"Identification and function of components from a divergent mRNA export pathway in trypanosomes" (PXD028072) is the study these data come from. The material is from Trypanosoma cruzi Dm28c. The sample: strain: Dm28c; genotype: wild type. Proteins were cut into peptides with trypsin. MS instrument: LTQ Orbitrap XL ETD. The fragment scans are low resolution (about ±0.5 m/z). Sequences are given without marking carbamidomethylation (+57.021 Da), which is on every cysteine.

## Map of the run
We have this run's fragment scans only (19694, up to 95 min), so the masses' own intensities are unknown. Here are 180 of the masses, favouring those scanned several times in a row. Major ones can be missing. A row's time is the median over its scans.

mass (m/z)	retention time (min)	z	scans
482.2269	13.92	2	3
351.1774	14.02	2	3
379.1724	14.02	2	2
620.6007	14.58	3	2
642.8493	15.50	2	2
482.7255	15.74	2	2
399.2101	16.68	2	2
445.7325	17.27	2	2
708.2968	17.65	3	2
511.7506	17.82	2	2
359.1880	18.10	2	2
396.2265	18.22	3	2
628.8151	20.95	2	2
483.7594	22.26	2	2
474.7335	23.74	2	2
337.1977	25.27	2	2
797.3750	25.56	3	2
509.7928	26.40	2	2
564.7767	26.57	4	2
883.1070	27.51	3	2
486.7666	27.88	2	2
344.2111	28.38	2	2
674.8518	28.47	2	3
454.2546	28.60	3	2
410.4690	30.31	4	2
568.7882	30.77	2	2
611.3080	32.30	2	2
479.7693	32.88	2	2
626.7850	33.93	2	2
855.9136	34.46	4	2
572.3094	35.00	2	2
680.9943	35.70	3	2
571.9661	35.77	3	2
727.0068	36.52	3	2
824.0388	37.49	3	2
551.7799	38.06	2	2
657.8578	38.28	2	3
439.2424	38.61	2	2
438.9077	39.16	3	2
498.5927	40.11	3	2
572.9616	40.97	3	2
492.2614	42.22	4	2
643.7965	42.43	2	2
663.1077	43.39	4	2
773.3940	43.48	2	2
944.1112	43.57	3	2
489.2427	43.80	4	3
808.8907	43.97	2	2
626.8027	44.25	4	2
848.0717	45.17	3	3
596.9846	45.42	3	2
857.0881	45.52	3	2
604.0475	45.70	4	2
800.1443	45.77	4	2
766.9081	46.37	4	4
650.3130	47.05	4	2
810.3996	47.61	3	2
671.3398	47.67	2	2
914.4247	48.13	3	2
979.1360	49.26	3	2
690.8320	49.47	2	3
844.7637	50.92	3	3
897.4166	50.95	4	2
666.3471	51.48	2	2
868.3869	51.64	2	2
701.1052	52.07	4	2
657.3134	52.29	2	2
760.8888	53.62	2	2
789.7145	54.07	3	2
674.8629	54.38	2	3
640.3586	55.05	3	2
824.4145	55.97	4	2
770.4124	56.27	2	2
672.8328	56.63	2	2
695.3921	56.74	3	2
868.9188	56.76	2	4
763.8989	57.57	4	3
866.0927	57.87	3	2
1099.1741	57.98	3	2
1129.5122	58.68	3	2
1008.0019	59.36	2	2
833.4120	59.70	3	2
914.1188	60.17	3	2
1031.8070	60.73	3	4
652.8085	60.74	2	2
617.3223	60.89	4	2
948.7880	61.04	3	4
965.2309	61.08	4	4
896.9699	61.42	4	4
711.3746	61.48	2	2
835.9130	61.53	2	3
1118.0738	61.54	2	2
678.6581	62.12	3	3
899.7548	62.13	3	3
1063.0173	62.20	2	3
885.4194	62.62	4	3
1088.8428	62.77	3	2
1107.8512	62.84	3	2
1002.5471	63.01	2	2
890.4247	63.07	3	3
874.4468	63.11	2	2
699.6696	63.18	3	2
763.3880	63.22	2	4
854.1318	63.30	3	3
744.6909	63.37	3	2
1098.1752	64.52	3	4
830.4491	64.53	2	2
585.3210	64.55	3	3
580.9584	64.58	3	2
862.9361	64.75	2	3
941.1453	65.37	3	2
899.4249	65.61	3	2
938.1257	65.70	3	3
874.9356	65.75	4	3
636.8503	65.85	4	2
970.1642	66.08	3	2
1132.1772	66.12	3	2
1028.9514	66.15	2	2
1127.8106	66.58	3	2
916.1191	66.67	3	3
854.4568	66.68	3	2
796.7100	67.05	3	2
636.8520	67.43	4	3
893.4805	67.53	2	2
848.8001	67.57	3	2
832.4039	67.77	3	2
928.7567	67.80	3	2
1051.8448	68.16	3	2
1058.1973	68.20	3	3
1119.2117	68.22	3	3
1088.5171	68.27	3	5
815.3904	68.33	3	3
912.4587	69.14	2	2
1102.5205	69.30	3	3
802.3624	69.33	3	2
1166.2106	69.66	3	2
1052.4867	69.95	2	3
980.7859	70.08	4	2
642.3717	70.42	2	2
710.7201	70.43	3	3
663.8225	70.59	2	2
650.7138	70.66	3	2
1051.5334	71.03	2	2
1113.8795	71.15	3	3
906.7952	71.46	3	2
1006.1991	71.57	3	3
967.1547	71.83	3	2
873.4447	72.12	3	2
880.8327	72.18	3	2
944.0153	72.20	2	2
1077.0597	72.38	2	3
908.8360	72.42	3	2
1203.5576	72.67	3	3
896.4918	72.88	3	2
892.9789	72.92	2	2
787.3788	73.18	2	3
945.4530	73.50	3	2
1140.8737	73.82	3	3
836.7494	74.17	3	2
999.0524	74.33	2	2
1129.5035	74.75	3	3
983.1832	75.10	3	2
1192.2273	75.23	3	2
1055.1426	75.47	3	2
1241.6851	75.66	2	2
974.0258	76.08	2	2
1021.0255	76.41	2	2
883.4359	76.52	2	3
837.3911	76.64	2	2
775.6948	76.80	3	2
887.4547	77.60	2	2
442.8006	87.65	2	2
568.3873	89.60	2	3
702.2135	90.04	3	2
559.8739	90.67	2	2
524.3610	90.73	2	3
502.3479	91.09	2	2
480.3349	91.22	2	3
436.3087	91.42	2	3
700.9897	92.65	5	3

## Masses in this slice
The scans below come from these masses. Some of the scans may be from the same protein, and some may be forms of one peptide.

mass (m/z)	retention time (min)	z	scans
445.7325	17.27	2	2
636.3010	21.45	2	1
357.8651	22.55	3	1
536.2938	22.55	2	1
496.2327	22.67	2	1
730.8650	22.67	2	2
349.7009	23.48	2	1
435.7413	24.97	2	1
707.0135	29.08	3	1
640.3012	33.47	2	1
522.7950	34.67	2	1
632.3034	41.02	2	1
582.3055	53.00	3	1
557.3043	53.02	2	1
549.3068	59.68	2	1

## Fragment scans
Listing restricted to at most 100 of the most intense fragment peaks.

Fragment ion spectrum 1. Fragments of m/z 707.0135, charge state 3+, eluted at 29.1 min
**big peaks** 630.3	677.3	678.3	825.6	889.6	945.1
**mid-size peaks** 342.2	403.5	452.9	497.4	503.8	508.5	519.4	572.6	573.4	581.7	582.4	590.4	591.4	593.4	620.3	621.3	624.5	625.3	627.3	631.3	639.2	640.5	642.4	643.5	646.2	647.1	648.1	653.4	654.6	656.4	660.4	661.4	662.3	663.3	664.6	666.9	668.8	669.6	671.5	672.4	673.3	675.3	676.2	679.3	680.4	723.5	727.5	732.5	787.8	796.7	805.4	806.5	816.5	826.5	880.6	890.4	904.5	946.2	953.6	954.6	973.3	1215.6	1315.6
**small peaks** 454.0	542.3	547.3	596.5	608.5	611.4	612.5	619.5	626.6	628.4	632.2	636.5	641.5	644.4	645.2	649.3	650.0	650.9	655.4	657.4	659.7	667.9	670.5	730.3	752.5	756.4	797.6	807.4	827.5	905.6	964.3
Suggested sequence: NVQKGEATEEEVKSATQDR
Confidence in the match: secure, 99%
From: 60S ribosomal protein L13 (TCDM_00273, V5BX72)
Identified fragments:
m/z 825.6: y15^2+
m/z 677.3: y6
m/z 889.6: y16^2+
m/z 678.3: y6 iso1
m/z 805.4: y7
m/z 732.5: y13^2+
m/z 816.5: y15-18^2+
m/z 904.5: y8
m/z 519.4: y4
m/z 880.6: y16-18^2+
m/z 953.6: y17^2+
m/z 581.7: y10^2+
m/z 452.9: y8^2+
m/z 806.5: y7 iso1
m/z 590.4: y5
m/z 403.5: y7^2+
m/z 656.4: b6
m/z 973.3: b18^2+
m/z 342.2: b3
m/z 727.5: b7
m/z 1215.6: b11
m/z 905.6: y8 iso1

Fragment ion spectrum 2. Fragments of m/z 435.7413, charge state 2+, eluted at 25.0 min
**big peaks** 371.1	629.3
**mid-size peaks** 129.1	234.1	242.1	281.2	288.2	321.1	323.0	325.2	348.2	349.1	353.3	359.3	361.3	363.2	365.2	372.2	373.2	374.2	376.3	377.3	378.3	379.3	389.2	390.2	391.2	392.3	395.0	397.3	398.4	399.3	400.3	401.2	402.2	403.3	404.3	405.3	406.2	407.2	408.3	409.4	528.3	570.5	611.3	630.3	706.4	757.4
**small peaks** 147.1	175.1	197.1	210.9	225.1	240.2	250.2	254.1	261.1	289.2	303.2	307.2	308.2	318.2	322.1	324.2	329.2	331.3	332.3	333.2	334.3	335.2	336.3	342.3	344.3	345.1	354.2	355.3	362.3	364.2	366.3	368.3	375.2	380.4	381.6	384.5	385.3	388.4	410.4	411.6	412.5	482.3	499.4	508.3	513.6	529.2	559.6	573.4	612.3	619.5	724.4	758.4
Suggested sequence: LKTYMSK
Confidence in the match: probable, 90%
From: 60S ribosomal protein L13 (TCDM_00273, V5BX72)
Identified fragments:
m/z 629.3: y5
m/z 630.3: y5 iso1
m/z 242.1: b2
m/z 611.3: y5-18
m/z 379.3: y6^2+
m/z 528.3: y4
m/z 129.1: y1-18
m/z 325.2: b3-18
m/z 365.2: y3
m/z 757.4: y6
m/z 706.4: b6-18
m/z 234.1: y2
m/z 724.4: b6
m/z 529.2: y4 iso1
m/z 225.1: b2-17
m/z 758.4: y6 iso1
m/z 147.1: y1

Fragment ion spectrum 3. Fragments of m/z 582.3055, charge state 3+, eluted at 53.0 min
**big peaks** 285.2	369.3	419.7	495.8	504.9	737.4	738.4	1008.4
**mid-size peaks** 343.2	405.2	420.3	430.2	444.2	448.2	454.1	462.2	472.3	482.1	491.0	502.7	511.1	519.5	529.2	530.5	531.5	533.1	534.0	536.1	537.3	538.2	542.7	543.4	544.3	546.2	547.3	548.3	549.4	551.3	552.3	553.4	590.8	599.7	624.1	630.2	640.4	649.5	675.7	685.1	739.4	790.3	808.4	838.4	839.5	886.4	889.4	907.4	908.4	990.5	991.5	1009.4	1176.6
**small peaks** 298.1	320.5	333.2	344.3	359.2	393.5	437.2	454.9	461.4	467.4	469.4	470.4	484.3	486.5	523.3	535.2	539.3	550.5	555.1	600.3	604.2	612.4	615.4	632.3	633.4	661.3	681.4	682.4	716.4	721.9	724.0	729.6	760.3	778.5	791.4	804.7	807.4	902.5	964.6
Suggested sequence: FGTAAVGGFVTPAPEAPR
Confidence in the match: secure, 99%
From: 60S ribosomal protein L13 (TCDM_00273, V5BX72)
Identified fragments:
m/z 737.4: y7
m/z 369.3: y7^2+
m/z 504.9: b11^2+
m/z 495.8: b11-18^2+
m/z 285.2: y5^2+
m/z 738.4: y7 iso1
m/z 1008.4: b11
m/z 419.7: y8^2+
m/z 547.3: b6
m/z 907.4: b10
m/z 343.2: y3
m/z 529.2: b6-18
m/z 838.4: y8
m/z 990.5: b11-18
m/z 1009.4: b11 iso1
m/z 640.4: y6 or y13-18^2+
m/z 551.3: y5-18
m/z 808.4: b9
m/z 544.3: b12-18^2+
m/z 448.2: b5
m/z 553.4: b12^2+
m/z 454.1: b10^2+ or y4-18
m/z 590.8: y12-18^2+
m/z 649.5: y13^2+
m/z 908.4: b10 iso1
m/z 1176.6: b13
m/z 991.5: b11-18 iso1
m/z 548.3: b6 iso1
m/z 839.5: y8 iso1
m/z 430.2: b5-18
m/z 472.3: y4
m/z 661.3: b8
m/z 604.2: b7

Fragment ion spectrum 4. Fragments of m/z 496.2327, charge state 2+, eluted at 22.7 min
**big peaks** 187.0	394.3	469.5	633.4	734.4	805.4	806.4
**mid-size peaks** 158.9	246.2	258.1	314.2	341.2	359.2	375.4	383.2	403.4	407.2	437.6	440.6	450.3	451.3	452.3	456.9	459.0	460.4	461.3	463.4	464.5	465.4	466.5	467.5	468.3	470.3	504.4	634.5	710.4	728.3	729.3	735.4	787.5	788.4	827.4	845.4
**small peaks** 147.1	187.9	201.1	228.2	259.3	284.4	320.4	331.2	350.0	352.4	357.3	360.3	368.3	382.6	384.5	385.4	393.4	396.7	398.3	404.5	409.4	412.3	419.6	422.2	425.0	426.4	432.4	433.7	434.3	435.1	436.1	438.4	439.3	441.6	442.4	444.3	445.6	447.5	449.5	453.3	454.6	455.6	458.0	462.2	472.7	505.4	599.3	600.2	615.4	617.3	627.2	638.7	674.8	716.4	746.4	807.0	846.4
Suggested sequence: GEATEEEVK
Confidence in the match: secure, 99%
From: 60S ribosomal protein L13 (TCDM_00273, V5BX72)
Identified fragments:
m/z 805.4: y7
m/z 734.4: y6
m/z 394.3: y7-18^2+
m/z 633.4: y5
m/z 806.4: y7 iso1
m/z 187.0: b2
m/z 504.4: y4
m/z 246.2: y2
m/z 787.5: y7-18
m/z 403.4: y7^2+
m/z 735.4: y6 iso1
m/z 845.4: b8
m/z 258.1: b3
m/z 359.2: b4
m/z 728.3: b7-18
m/z 827.4: b8-18
m/z 634.5: y5 iso1
m/z 729.3: b7-18 iso1
m/z 341.2: b4-18
m/z 357.3: y3-18
m/z 846.4: b8 iso1
m/z 617.3: b6
m/z 505.4: y4 iso1
m/z 147.1: y1
m/z 360.3: b4 iso1
m/z 599.3: b6-18
m/z 228.2: y2-18

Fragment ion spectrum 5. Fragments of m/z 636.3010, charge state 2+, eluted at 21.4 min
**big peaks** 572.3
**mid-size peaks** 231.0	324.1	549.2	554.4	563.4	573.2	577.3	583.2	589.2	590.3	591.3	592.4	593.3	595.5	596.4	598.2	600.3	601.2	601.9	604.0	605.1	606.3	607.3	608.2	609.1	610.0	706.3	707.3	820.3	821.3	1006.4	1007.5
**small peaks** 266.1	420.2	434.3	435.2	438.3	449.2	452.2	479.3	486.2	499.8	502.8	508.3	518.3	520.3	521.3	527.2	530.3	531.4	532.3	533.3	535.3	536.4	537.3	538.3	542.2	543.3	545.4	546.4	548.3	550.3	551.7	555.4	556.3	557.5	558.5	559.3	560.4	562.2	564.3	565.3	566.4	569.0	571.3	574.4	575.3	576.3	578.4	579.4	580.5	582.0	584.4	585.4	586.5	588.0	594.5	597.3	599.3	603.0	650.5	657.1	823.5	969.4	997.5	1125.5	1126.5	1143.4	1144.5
Suggested sequence: KHWNPCSSQK
Confidence in the match: secure, 99%
From: 60S ribosomal protein L13 (TCDM_00273, V5BX72)
Identified fragments:
m/z 572.3: y9^2+
m/z 1006.4: y8
m/z 820.3: y7
m/z 706.3: y6
m/z 563.4: b9^2+ or y9-18^2+
m/z 1007.5: y8 iso1
m/z 707.3: y6 iso1
m/z 549.2: b4-17
m/z 821.3: y7 iso1
m/z 566.4: b4
m/z 1143.4: y9
m/z 548.3: b4-18
m/z 1144.5: y9 iso1
m/z 449.2: y4
m/z 997.5: b8
m/z 538.3: a4
m/z 266.1: b2
m/z 452.2: b3
m/z 823.5: b6

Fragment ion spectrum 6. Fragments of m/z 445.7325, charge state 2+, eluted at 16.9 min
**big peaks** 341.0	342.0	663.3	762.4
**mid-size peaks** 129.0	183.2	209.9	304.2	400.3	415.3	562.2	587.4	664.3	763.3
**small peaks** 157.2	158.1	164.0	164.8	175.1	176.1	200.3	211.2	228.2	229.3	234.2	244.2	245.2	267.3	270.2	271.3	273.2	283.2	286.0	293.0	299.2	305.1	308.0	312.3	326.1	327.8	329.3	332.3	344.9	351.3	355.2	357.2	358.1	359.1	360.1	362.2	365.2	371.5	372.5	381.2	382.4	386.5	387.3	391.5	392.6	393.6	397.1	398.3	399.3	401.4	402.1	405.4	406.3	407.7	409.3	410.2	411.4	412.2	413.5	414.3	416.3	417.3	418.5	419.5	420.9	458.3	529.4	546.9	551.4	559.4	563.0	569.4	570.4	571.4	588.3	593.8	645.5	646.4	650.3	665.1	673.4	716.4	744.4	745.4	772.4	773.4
Suggested sequence: KVTEEER
Confidence in the match: secure, 99%
From: 60S ribosomal protein L13 (TCDM_00273, V5BX72)
Identified fragments:
m/z 663.3: y5
m/z 762.4: y6
m/z 304.2: y2
m/z 664.3: y5 iso1
m/z 763.3: y6 iso1
m/z 562.2: y4
m/z 587.4: b5
m/z 415.3: y3-18
m/z 175.1: y1
m/z 570.4: b5-17
m/z 744.4: y6-18
m/z 569.4: b5-18
m/z 228.2: b2
m/z 588.3: b5 iso1
m/z 563.0: y4 iso1
m/z 571.4: b5-17 iso1

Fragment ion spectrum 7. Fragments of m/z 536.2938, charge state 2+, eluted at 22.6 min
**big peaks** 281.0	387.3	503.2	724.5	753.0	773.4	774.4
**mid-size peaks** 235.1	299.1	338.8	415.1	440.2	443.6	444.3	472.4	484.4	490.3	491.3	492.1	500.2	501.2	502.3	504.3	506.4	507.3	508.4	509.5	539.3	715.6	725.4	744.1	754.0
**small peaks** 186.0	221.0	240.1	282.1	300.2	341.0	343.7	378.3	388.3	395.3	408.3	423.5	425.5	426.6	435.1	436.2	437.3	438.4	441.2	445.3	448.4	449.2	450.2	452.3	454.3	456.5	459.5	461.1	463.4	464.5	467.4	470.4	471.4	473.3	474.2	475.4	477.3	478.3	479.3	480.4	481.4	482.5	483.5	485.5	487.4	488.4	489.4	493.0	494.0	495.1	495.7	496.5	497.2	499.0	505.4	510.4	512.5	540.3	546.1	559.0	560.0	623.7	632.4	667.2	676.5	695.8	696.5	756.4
Suggested sequence: NAIPHVHQR
Confidence in the match: secure, 99%
From: 60S ribosomal protein L13 (TCDM_00273, V5BX72)
Identified fragments:
m/z 773.4: y6
m/z 281.0: b3-18
m/z 387.3: y6^2+
m/z 774.4: y6 iso1
m/z 299.1: b3
m/z 338.8: y5^2+
m/z 440.2: y3
m/z 443.6: y7^2+
m/z 539.3: y4
m/z 186.0: b2
m/z 441.2: y3 iso1
m/z 540.3: y4 iso1

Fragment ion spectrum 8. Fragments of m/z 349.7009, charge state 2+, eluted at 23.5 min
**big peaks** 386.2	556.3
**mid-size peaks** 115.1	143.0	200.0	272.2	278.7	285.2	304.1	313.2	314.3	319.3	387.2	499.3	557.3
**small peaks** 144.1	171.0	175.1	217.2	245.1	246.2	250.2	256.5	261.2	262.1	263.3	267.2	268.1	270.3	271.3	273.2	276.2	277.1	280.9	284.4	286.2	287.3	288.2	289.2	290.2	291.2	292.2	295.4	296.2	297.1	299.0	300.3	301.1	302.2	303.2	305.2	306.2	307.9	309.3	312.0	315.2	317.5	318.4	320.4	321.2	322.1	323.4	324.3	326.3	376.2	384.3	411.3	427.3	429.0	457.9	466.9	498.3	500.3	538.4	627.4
Suggested sequence: AAGINPR
Confidence in the match: secure, 99%
From: 60S ribosomal protein L13 (TCDM_00273, V5BX72)
Identified fragments:
m/z 556.3: y5
m/z 386.2: y3
m/z 143.0: b2
m/z 285.2: a4
m/z 314.3: y6^2+
m/z 557.3: y5 iso1
m/z 313.2: b4
m/z 115.1: a2
m/z 272.2: y2
m/z 499.3: y4
m/z 278.7: y5^2+
m/z 387.2: y3 iso1
m/z 200.0: b3
m/z 427.3: b5
m/z 627.4: y6
m/z 500.3: y4 iso1

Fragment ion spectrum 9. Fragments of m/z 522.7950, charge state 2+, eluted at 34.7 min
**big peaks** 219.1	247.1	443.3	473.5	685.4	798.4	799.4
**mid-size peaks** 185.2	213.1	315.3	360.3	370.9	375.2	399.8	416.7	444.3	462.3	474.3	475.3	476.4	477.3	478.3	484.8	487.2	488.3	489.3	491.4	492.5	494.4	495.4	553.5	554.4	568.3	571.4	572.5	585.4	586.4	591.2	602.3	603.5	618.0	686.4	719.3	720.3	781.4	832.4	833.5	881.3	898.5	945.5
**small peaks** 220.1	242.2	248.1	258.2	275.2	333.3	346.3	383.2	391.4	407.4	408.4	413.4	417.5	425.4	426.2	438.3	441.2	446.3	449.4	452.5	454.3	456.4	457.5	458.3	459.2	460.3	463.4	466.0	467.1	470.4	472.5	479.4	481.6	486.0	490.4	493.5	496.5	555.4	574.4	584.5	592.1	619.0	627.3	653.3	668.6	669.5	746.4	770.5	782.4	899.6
Suggested sequence: VFLNQPAQK
Confidence in the match: secure, 99%
From: 60S ribosomal protein L13 (TCDM_00273, V5BX72)
Identified fragments:
m/z 798.4: y7
m/z 443.3: y4
m/z 685.4: y6
m/z 247.1: b2
m/z 799.4: y7 iso1
m/z 219.1: a2
m/z 473.5: y8^2+
m/z 602.3: b5
m/z 399.8: y7^2+
m/z 474.3: b4
m/z 571.4: y5
m/z 686.4: y6 iso1
m/z 444.3: y4 iso1
m/z 585.4: b5-17
m/z 360.3: b3
m/z 554.4: y5-17
m/z 603.5: b5 iso1
m/z 898.5: b8
m/z 945.5: y8
m/z 586.4: b5-17 iso1
m/z 572.5: y5 iso1
m/z 475.3: b4 iso1
m/z 781.4: y7-17
m/z 770.5: b7
m/z 346.3: y3
m/z 555.4: y5-17 iso1
m/z 899.6: b8 iso1
m/z 275.2: y2
m/z 258.2: y2-17
m/z 456.4: b4-18

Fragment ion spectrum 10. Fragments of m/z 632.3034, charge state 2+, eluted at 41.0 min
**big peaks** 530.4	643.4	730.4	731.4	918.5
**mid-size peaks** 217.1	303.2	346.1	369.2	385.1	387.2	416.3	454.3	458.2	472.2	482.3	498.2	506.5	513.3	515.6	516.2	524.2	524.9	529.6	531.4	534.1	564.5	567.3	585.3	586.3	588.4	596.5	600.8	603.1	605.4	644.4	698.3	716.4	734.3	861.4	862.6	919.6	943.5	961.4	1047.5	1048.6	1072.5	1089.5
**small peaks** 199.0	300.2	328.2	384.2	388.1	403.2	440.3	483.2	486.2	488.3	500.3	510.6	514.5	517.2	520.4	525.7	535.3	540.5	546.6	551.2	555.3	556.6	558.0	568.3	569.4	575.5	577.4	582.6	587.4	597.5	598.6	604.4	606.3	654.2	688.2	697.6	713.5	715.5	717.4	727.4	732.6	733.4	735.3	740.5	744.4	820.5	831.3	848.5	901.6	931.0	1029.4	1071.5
Suggested sequence: SEEGMSINIQR
Confidence in the match: secure, 99%
From: 60S ribosomal protein L13 (TCDM_00273, V5BX72)
Identified fragments:
m/z 730.4: y6
m/z 530.4: y4
m/z 643.4: y5
m/z 918.5: y8
m/z 731.4: y6 iso1
m/z 1047.5: y9
m/z 303.2: y2
m/z 531.4: y4 iso1
m/z 524.2: y9^2+
m/z 861.4: y7
m/z 919.6: y8 iso1
m/z 516.2: b5-18
m/z 416.3: y3
m/z 534.1: b5
m/z 716.4: b7-18
m/z 961.4: b9
m/z 217.1: b2
m/z 644.4: y5 iso1
m/z 734.3: b7
m/z 1048.6: y9 iso1
m/z 346.1: b3
m/z 1089.5: b10
m/z 862.6: y7 iso1
m/z 385.1: b4-18
m/z 943.5: b9-18
m/z 513.3: y4-17
m/z 1072.5: b10-17
m/z 848.5: b8
m/z 831.3: b8-17
m/z 1071.5: b10-18
m/z 328.2: b3-18
m/z 199.0: b2-18
m/z 517.2: b5-18 iso1
m/z 735.3: b7 iso1
m/z 717.4: b7-18 iso1
m/z 403.2: b4

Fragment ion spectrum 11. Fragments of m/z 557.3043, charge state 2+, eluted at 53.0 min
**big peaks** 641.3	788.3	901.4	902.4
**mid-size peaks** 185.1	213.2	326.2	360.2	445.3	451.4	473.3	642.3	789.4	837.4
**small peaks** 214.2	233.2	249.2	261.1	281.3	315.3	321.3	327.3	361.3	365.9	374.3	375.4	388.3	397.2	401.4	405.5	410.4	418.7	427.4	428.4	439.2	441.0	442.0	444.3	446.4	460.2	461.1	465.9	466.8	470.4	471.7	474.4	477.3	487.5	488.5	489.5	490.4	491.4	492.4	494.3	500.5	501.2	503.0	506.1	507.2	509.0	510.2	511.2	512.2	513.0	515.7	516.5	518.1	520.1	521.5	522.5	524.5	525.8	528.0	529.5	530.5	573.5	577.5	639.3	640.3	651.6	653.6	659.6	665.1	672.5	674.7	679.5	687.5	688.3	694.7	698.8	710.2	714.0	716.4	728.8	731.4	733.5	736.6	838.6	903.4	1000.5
Suggested sequence: LVLFPM[+15.9949]SYK
Confidence in the match: secure, 99%
From: 60S ribosomal protein L13 (TCDM_00273, V5BX72)
Identified fragments:
m/z 901.4: y7
m/z 641.3: y5
m/z 788.3: y6
m/z 902.4: y7 iso1
m/z 213.2: b2
m/z 642.3: y5 iso1
m/z 789.4: y6 iso1
m/z 185.1: a2
m/z 451.4: y7^2+
m/z 326.2: b3
m/z 445.3: a4
m/z 473.3: b4
m/z 474.4: b4 iso1
m/z 1000.5: y8
m/z 397.2: y3

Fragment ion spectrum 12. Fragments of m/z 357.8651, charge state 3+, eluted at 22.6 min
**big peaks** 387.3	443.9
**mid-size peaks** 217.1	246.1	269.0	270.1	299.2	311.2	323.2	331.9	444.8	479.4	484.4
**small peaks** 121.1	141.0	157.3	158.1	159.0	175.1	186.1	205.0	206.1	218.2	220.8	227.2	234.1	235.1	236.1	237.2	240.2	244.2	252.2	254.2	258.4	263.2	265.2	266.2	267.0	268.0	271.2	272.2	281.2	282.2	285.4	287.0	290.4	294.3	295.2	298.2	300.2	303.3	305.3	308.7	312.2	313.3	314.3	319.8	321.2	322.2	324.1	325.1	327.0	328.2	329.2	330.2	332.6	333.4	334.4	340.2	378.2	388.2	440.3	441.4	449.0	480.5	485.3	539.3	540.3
The same neutral mass as scan 7, at another charge and at about the same time. Recurring here: that scan's b2, b3, y4, y6^2+ and y7^2+.
Suggested sequence: NAIPHVHQR
Confidence in the match: secure, 99%
From: 60S ribosomal protein L13 (TCDM_00273, V5BX72)
Identified fragments:
m/z 387.3: y6^2+
m/z 443.9: y7^2+
m/z 479.4: y8^2+
m/z 299.2: b3
m/z 186.1: b2
m/z 539.3: y4
m/z 540.3: y4 iso1

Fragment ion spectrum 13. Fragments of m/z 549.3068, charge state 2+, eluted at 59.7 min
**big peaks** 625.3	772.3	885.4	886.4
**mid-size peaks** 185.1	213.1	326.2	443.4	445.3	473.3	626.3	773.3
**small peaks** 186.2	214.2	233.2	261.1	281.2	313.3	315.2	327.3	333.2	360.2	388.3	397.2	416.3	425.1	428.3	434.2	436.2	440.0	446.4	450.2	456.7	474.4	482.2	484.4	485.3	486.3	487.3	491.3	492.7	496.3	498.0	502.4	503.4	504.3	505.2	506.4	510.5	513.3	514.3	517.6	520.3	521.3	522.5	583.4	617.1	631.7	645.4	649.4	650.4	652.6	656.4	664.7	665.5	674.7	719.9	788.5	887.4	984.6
Relative to scan 11, this peptide measures about 16.00 Da lighter. Shared peaks include scan 11's b2, b3 and b4. Shifted by that mass, divided by the ion's charge: scan 11's y5 to 625.3, y6 to 772.3, y7 to 885.4, y7^2+ to 443.4, y8 to 984.6.
Suggested sequence: LVLFPMSYK
Confidence in the match: secure, 99%
From: 60S ribosomal protein L13 (TCDM_00273, V5BX72)
Identified fragments:
m/z 885.4: y7
m/z 886.4: y7 iso1
m/z 625.3: y5
m/z 772.3: y6
m/z 213.1: b2
m/z 185.1: a2
m/z 773.3: y6 iso1
m/z 326.2: b3
m/z 626.3: y5 iso1
m/z 445.3: a4
m/z 443.4: y7^2+
m/z 473.3: b4
m/z 492.7: y8^2+
m/z 984.6: y8
m/z 474.4: b4 iso1

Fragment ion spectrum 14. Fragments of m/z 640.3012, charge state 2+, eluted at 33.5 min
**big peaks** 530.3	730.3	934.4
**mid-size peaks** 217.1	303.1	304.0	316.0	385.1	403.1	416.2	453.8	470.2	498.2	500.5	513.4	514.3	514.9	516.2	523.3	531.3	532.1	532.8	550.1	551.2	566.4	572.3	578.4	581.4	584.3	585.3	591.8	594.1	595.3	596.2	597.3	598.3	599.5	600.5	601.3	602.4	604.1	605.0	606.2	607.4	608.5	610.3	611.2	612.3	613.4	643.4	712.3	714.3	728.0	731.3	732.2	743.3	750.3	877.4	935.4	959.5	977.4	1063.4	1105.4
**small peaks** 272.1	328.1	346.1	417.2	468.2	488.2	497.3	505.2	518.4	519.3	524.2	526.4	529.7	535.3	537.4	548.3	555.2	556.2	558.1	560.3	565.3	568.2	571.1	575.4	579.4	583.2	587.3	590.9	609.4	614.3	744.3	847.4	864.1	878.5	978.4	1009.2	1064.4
Compared with scan 10, the neutral mass is about 16.00 Da heavier. Recurring here: that scan's b2, b3, b4, y2, y3, y4, y5 and y6. Moved by the same mass: scan 10's b5 to 550.1, b7 to 750.3, b9 to 977.4, b10 to 1105.4, y7 to 877.4.
Suggested sequence: SEEGM[+15.9949]SINIQR
Confidence in the match: secure, 99%
From: 60S ribosomal protein L13 (TCDM_00273, V5BX72)
Identified fragments:
m/z 530.3: y4
m/z 730.3: y6
m/z 934.4: y8
m/z 303.1: y2
m/z 531.3: y4 iso1
m/z 416.2: y3
m/z 732.2: b7-18
m/z 731.3: y6 iso1
m/z 750.3: b7
m/z 1063.4: y9
m/z 935.4: y8 iso1
m/z 977.4: b9
m/z 877.4: y7
m/z 550.1: b5
m/z 385.1: b4-18
m/z 643.4: y5
m/z 959.5: b9-18
m/z 403.1: b4
m/z 217.1: b2
m/z 1105.4: b10
m/z 346.1: b3
m/z 978.4: b9 iso1
m/z 878.5: y7 iso1
m/z 417.2: y3 iso1
m/z 328.1: b3-18
m/z 1064.4: y9 iso1

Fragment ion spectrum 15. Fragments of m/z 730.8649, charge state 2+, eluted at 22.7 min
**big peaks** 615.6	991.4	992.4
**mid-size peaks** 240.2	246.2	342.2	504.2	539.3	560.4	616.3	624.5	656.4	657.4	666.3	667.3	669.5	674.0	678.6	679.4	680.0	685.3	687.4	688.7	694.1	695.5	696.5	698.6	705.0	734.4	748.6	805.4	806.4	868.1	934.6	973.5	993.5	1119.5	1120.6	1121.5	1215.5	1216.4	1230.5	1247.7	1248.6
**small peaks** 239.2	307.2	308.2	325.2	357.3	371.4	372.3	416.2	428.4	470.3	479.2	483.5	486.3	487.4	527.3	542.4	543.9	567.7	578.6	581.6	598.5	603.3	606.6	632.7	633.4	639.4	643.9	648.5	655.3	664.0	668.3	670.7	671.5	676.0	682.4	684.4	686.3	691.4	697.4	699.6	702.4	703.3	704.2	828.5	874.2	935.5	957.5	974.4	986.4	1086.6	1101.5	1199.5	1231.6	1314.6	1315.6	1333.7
Against scan 4, this peptide measures about 469.26 Da heavier. The peaks in common include scan 4's y2, y4, y5, y6 and y7. Moved by the same mass: scan 4's b2 to 656.4 (b6 here), b4 to 828.5 (b8 here), b6 to 1086.6 (b10 here), b8 to 1314.6 (b12 here).
Suggested sequence: NVQKGEATEEEVK
Confidence in the match: secure, 99%
From: 60S ribosomal protein L13 (TCDM_00273, V5BX72)
Identified fragments:
m/z 991.4: y9
m/z 615.6: y11-18^2+
m/z 992.4: y9 iso1
m/z 1119.5: y10
m/z 805.4: y7
m/z 616.3: y5-17
m/z 1120.6: y10 iso1
m/z 1215.5: b11
m/z 342.2: b3
m/z 656.4: b6
m/z 624.5: y11^2+
m/z 504.2: y4
m/z 806.4: y7 iso1
m/z 560.4: y10^2+
m/z 973.5: y9-18
m/z 734.4: y6
m/z 1216.4: b11 iso1
m/z 246.2: y2
m/z 657.4: b6 iso1
m/z 633.4: y5
m/z 325.2: b3-17
m/z 470.3: b4
m/z 1086.6: b10
m/z 957.5: b9
m/z 357.3: y3-18
m/z 828.5: b8
m/z 639.4: b6-17
m/z 1314.6: b12
m/z 527.3: b5
m/z 486.3: y4-18

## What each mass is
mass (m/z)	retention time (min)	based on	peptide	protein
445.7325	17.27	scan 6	KVTEEER	60S ribosomal protein L13 (V5BX72)
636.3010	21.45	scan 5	KHWNPCSSQK	60S ribosomal protein L13 (V5BX72)
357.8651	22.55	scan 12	NAIPHVHQR	60S ribosomal protein L13 (V5BX72)
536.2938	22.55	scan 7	NAIPHVHQR	60S ribosomal protein L13 (V5BX72)
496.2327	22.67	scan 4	GEATEEEVK	60S ribosomal protein L13 (V5BX72)
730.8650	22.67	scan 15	NVQKGEATEEEVK	60S ribosomal protein L13 (V5BX72)
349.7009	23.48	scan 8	AAGINPR	60S ribosomal protein L13 (V5BX72)
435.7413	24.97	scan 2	LKTYMSK	60S ribosomal protein L13 (V5BX72)
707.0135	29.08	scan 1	NVQKGEATEEEVKSATQDR	60S ribosomal protein L13 (V5BX72)
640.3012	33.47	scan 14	SEEGM[+15.9949]SINIQR	60S ribosomal protein L13 (V5BX72)
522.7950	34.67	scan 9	VFLNQPAQK	60S ribosomal protein L13 (V5BX72)
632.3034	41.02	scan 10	SEEGMSINIQR	60S ribosomal protein L13 (V5BX72)
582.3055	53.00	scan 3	FGTAAVGGFVTPAPEAPR	60S ribosomal protein L13 (V5BX72)
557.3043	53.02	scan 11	LVLFPM[+15.9949]SYK	60S ribosomal protein L13 (V5BX72)
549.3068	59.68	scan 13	LVLFPMSYK	60S ribosomal protein L13 (V5BX72)

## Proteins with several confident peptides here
- Scans 1, 2, 3, 4, 5, 6, 7, 8, 9, 10, 11, 12, 13, 14 and 15: 12 peptides of 60S ribosomal protein L13 (TCDM_00273, V5BX72). These scans cover residues 6-24, 29-37, 87-93, 110-155 and 158-182 of its 218 residues.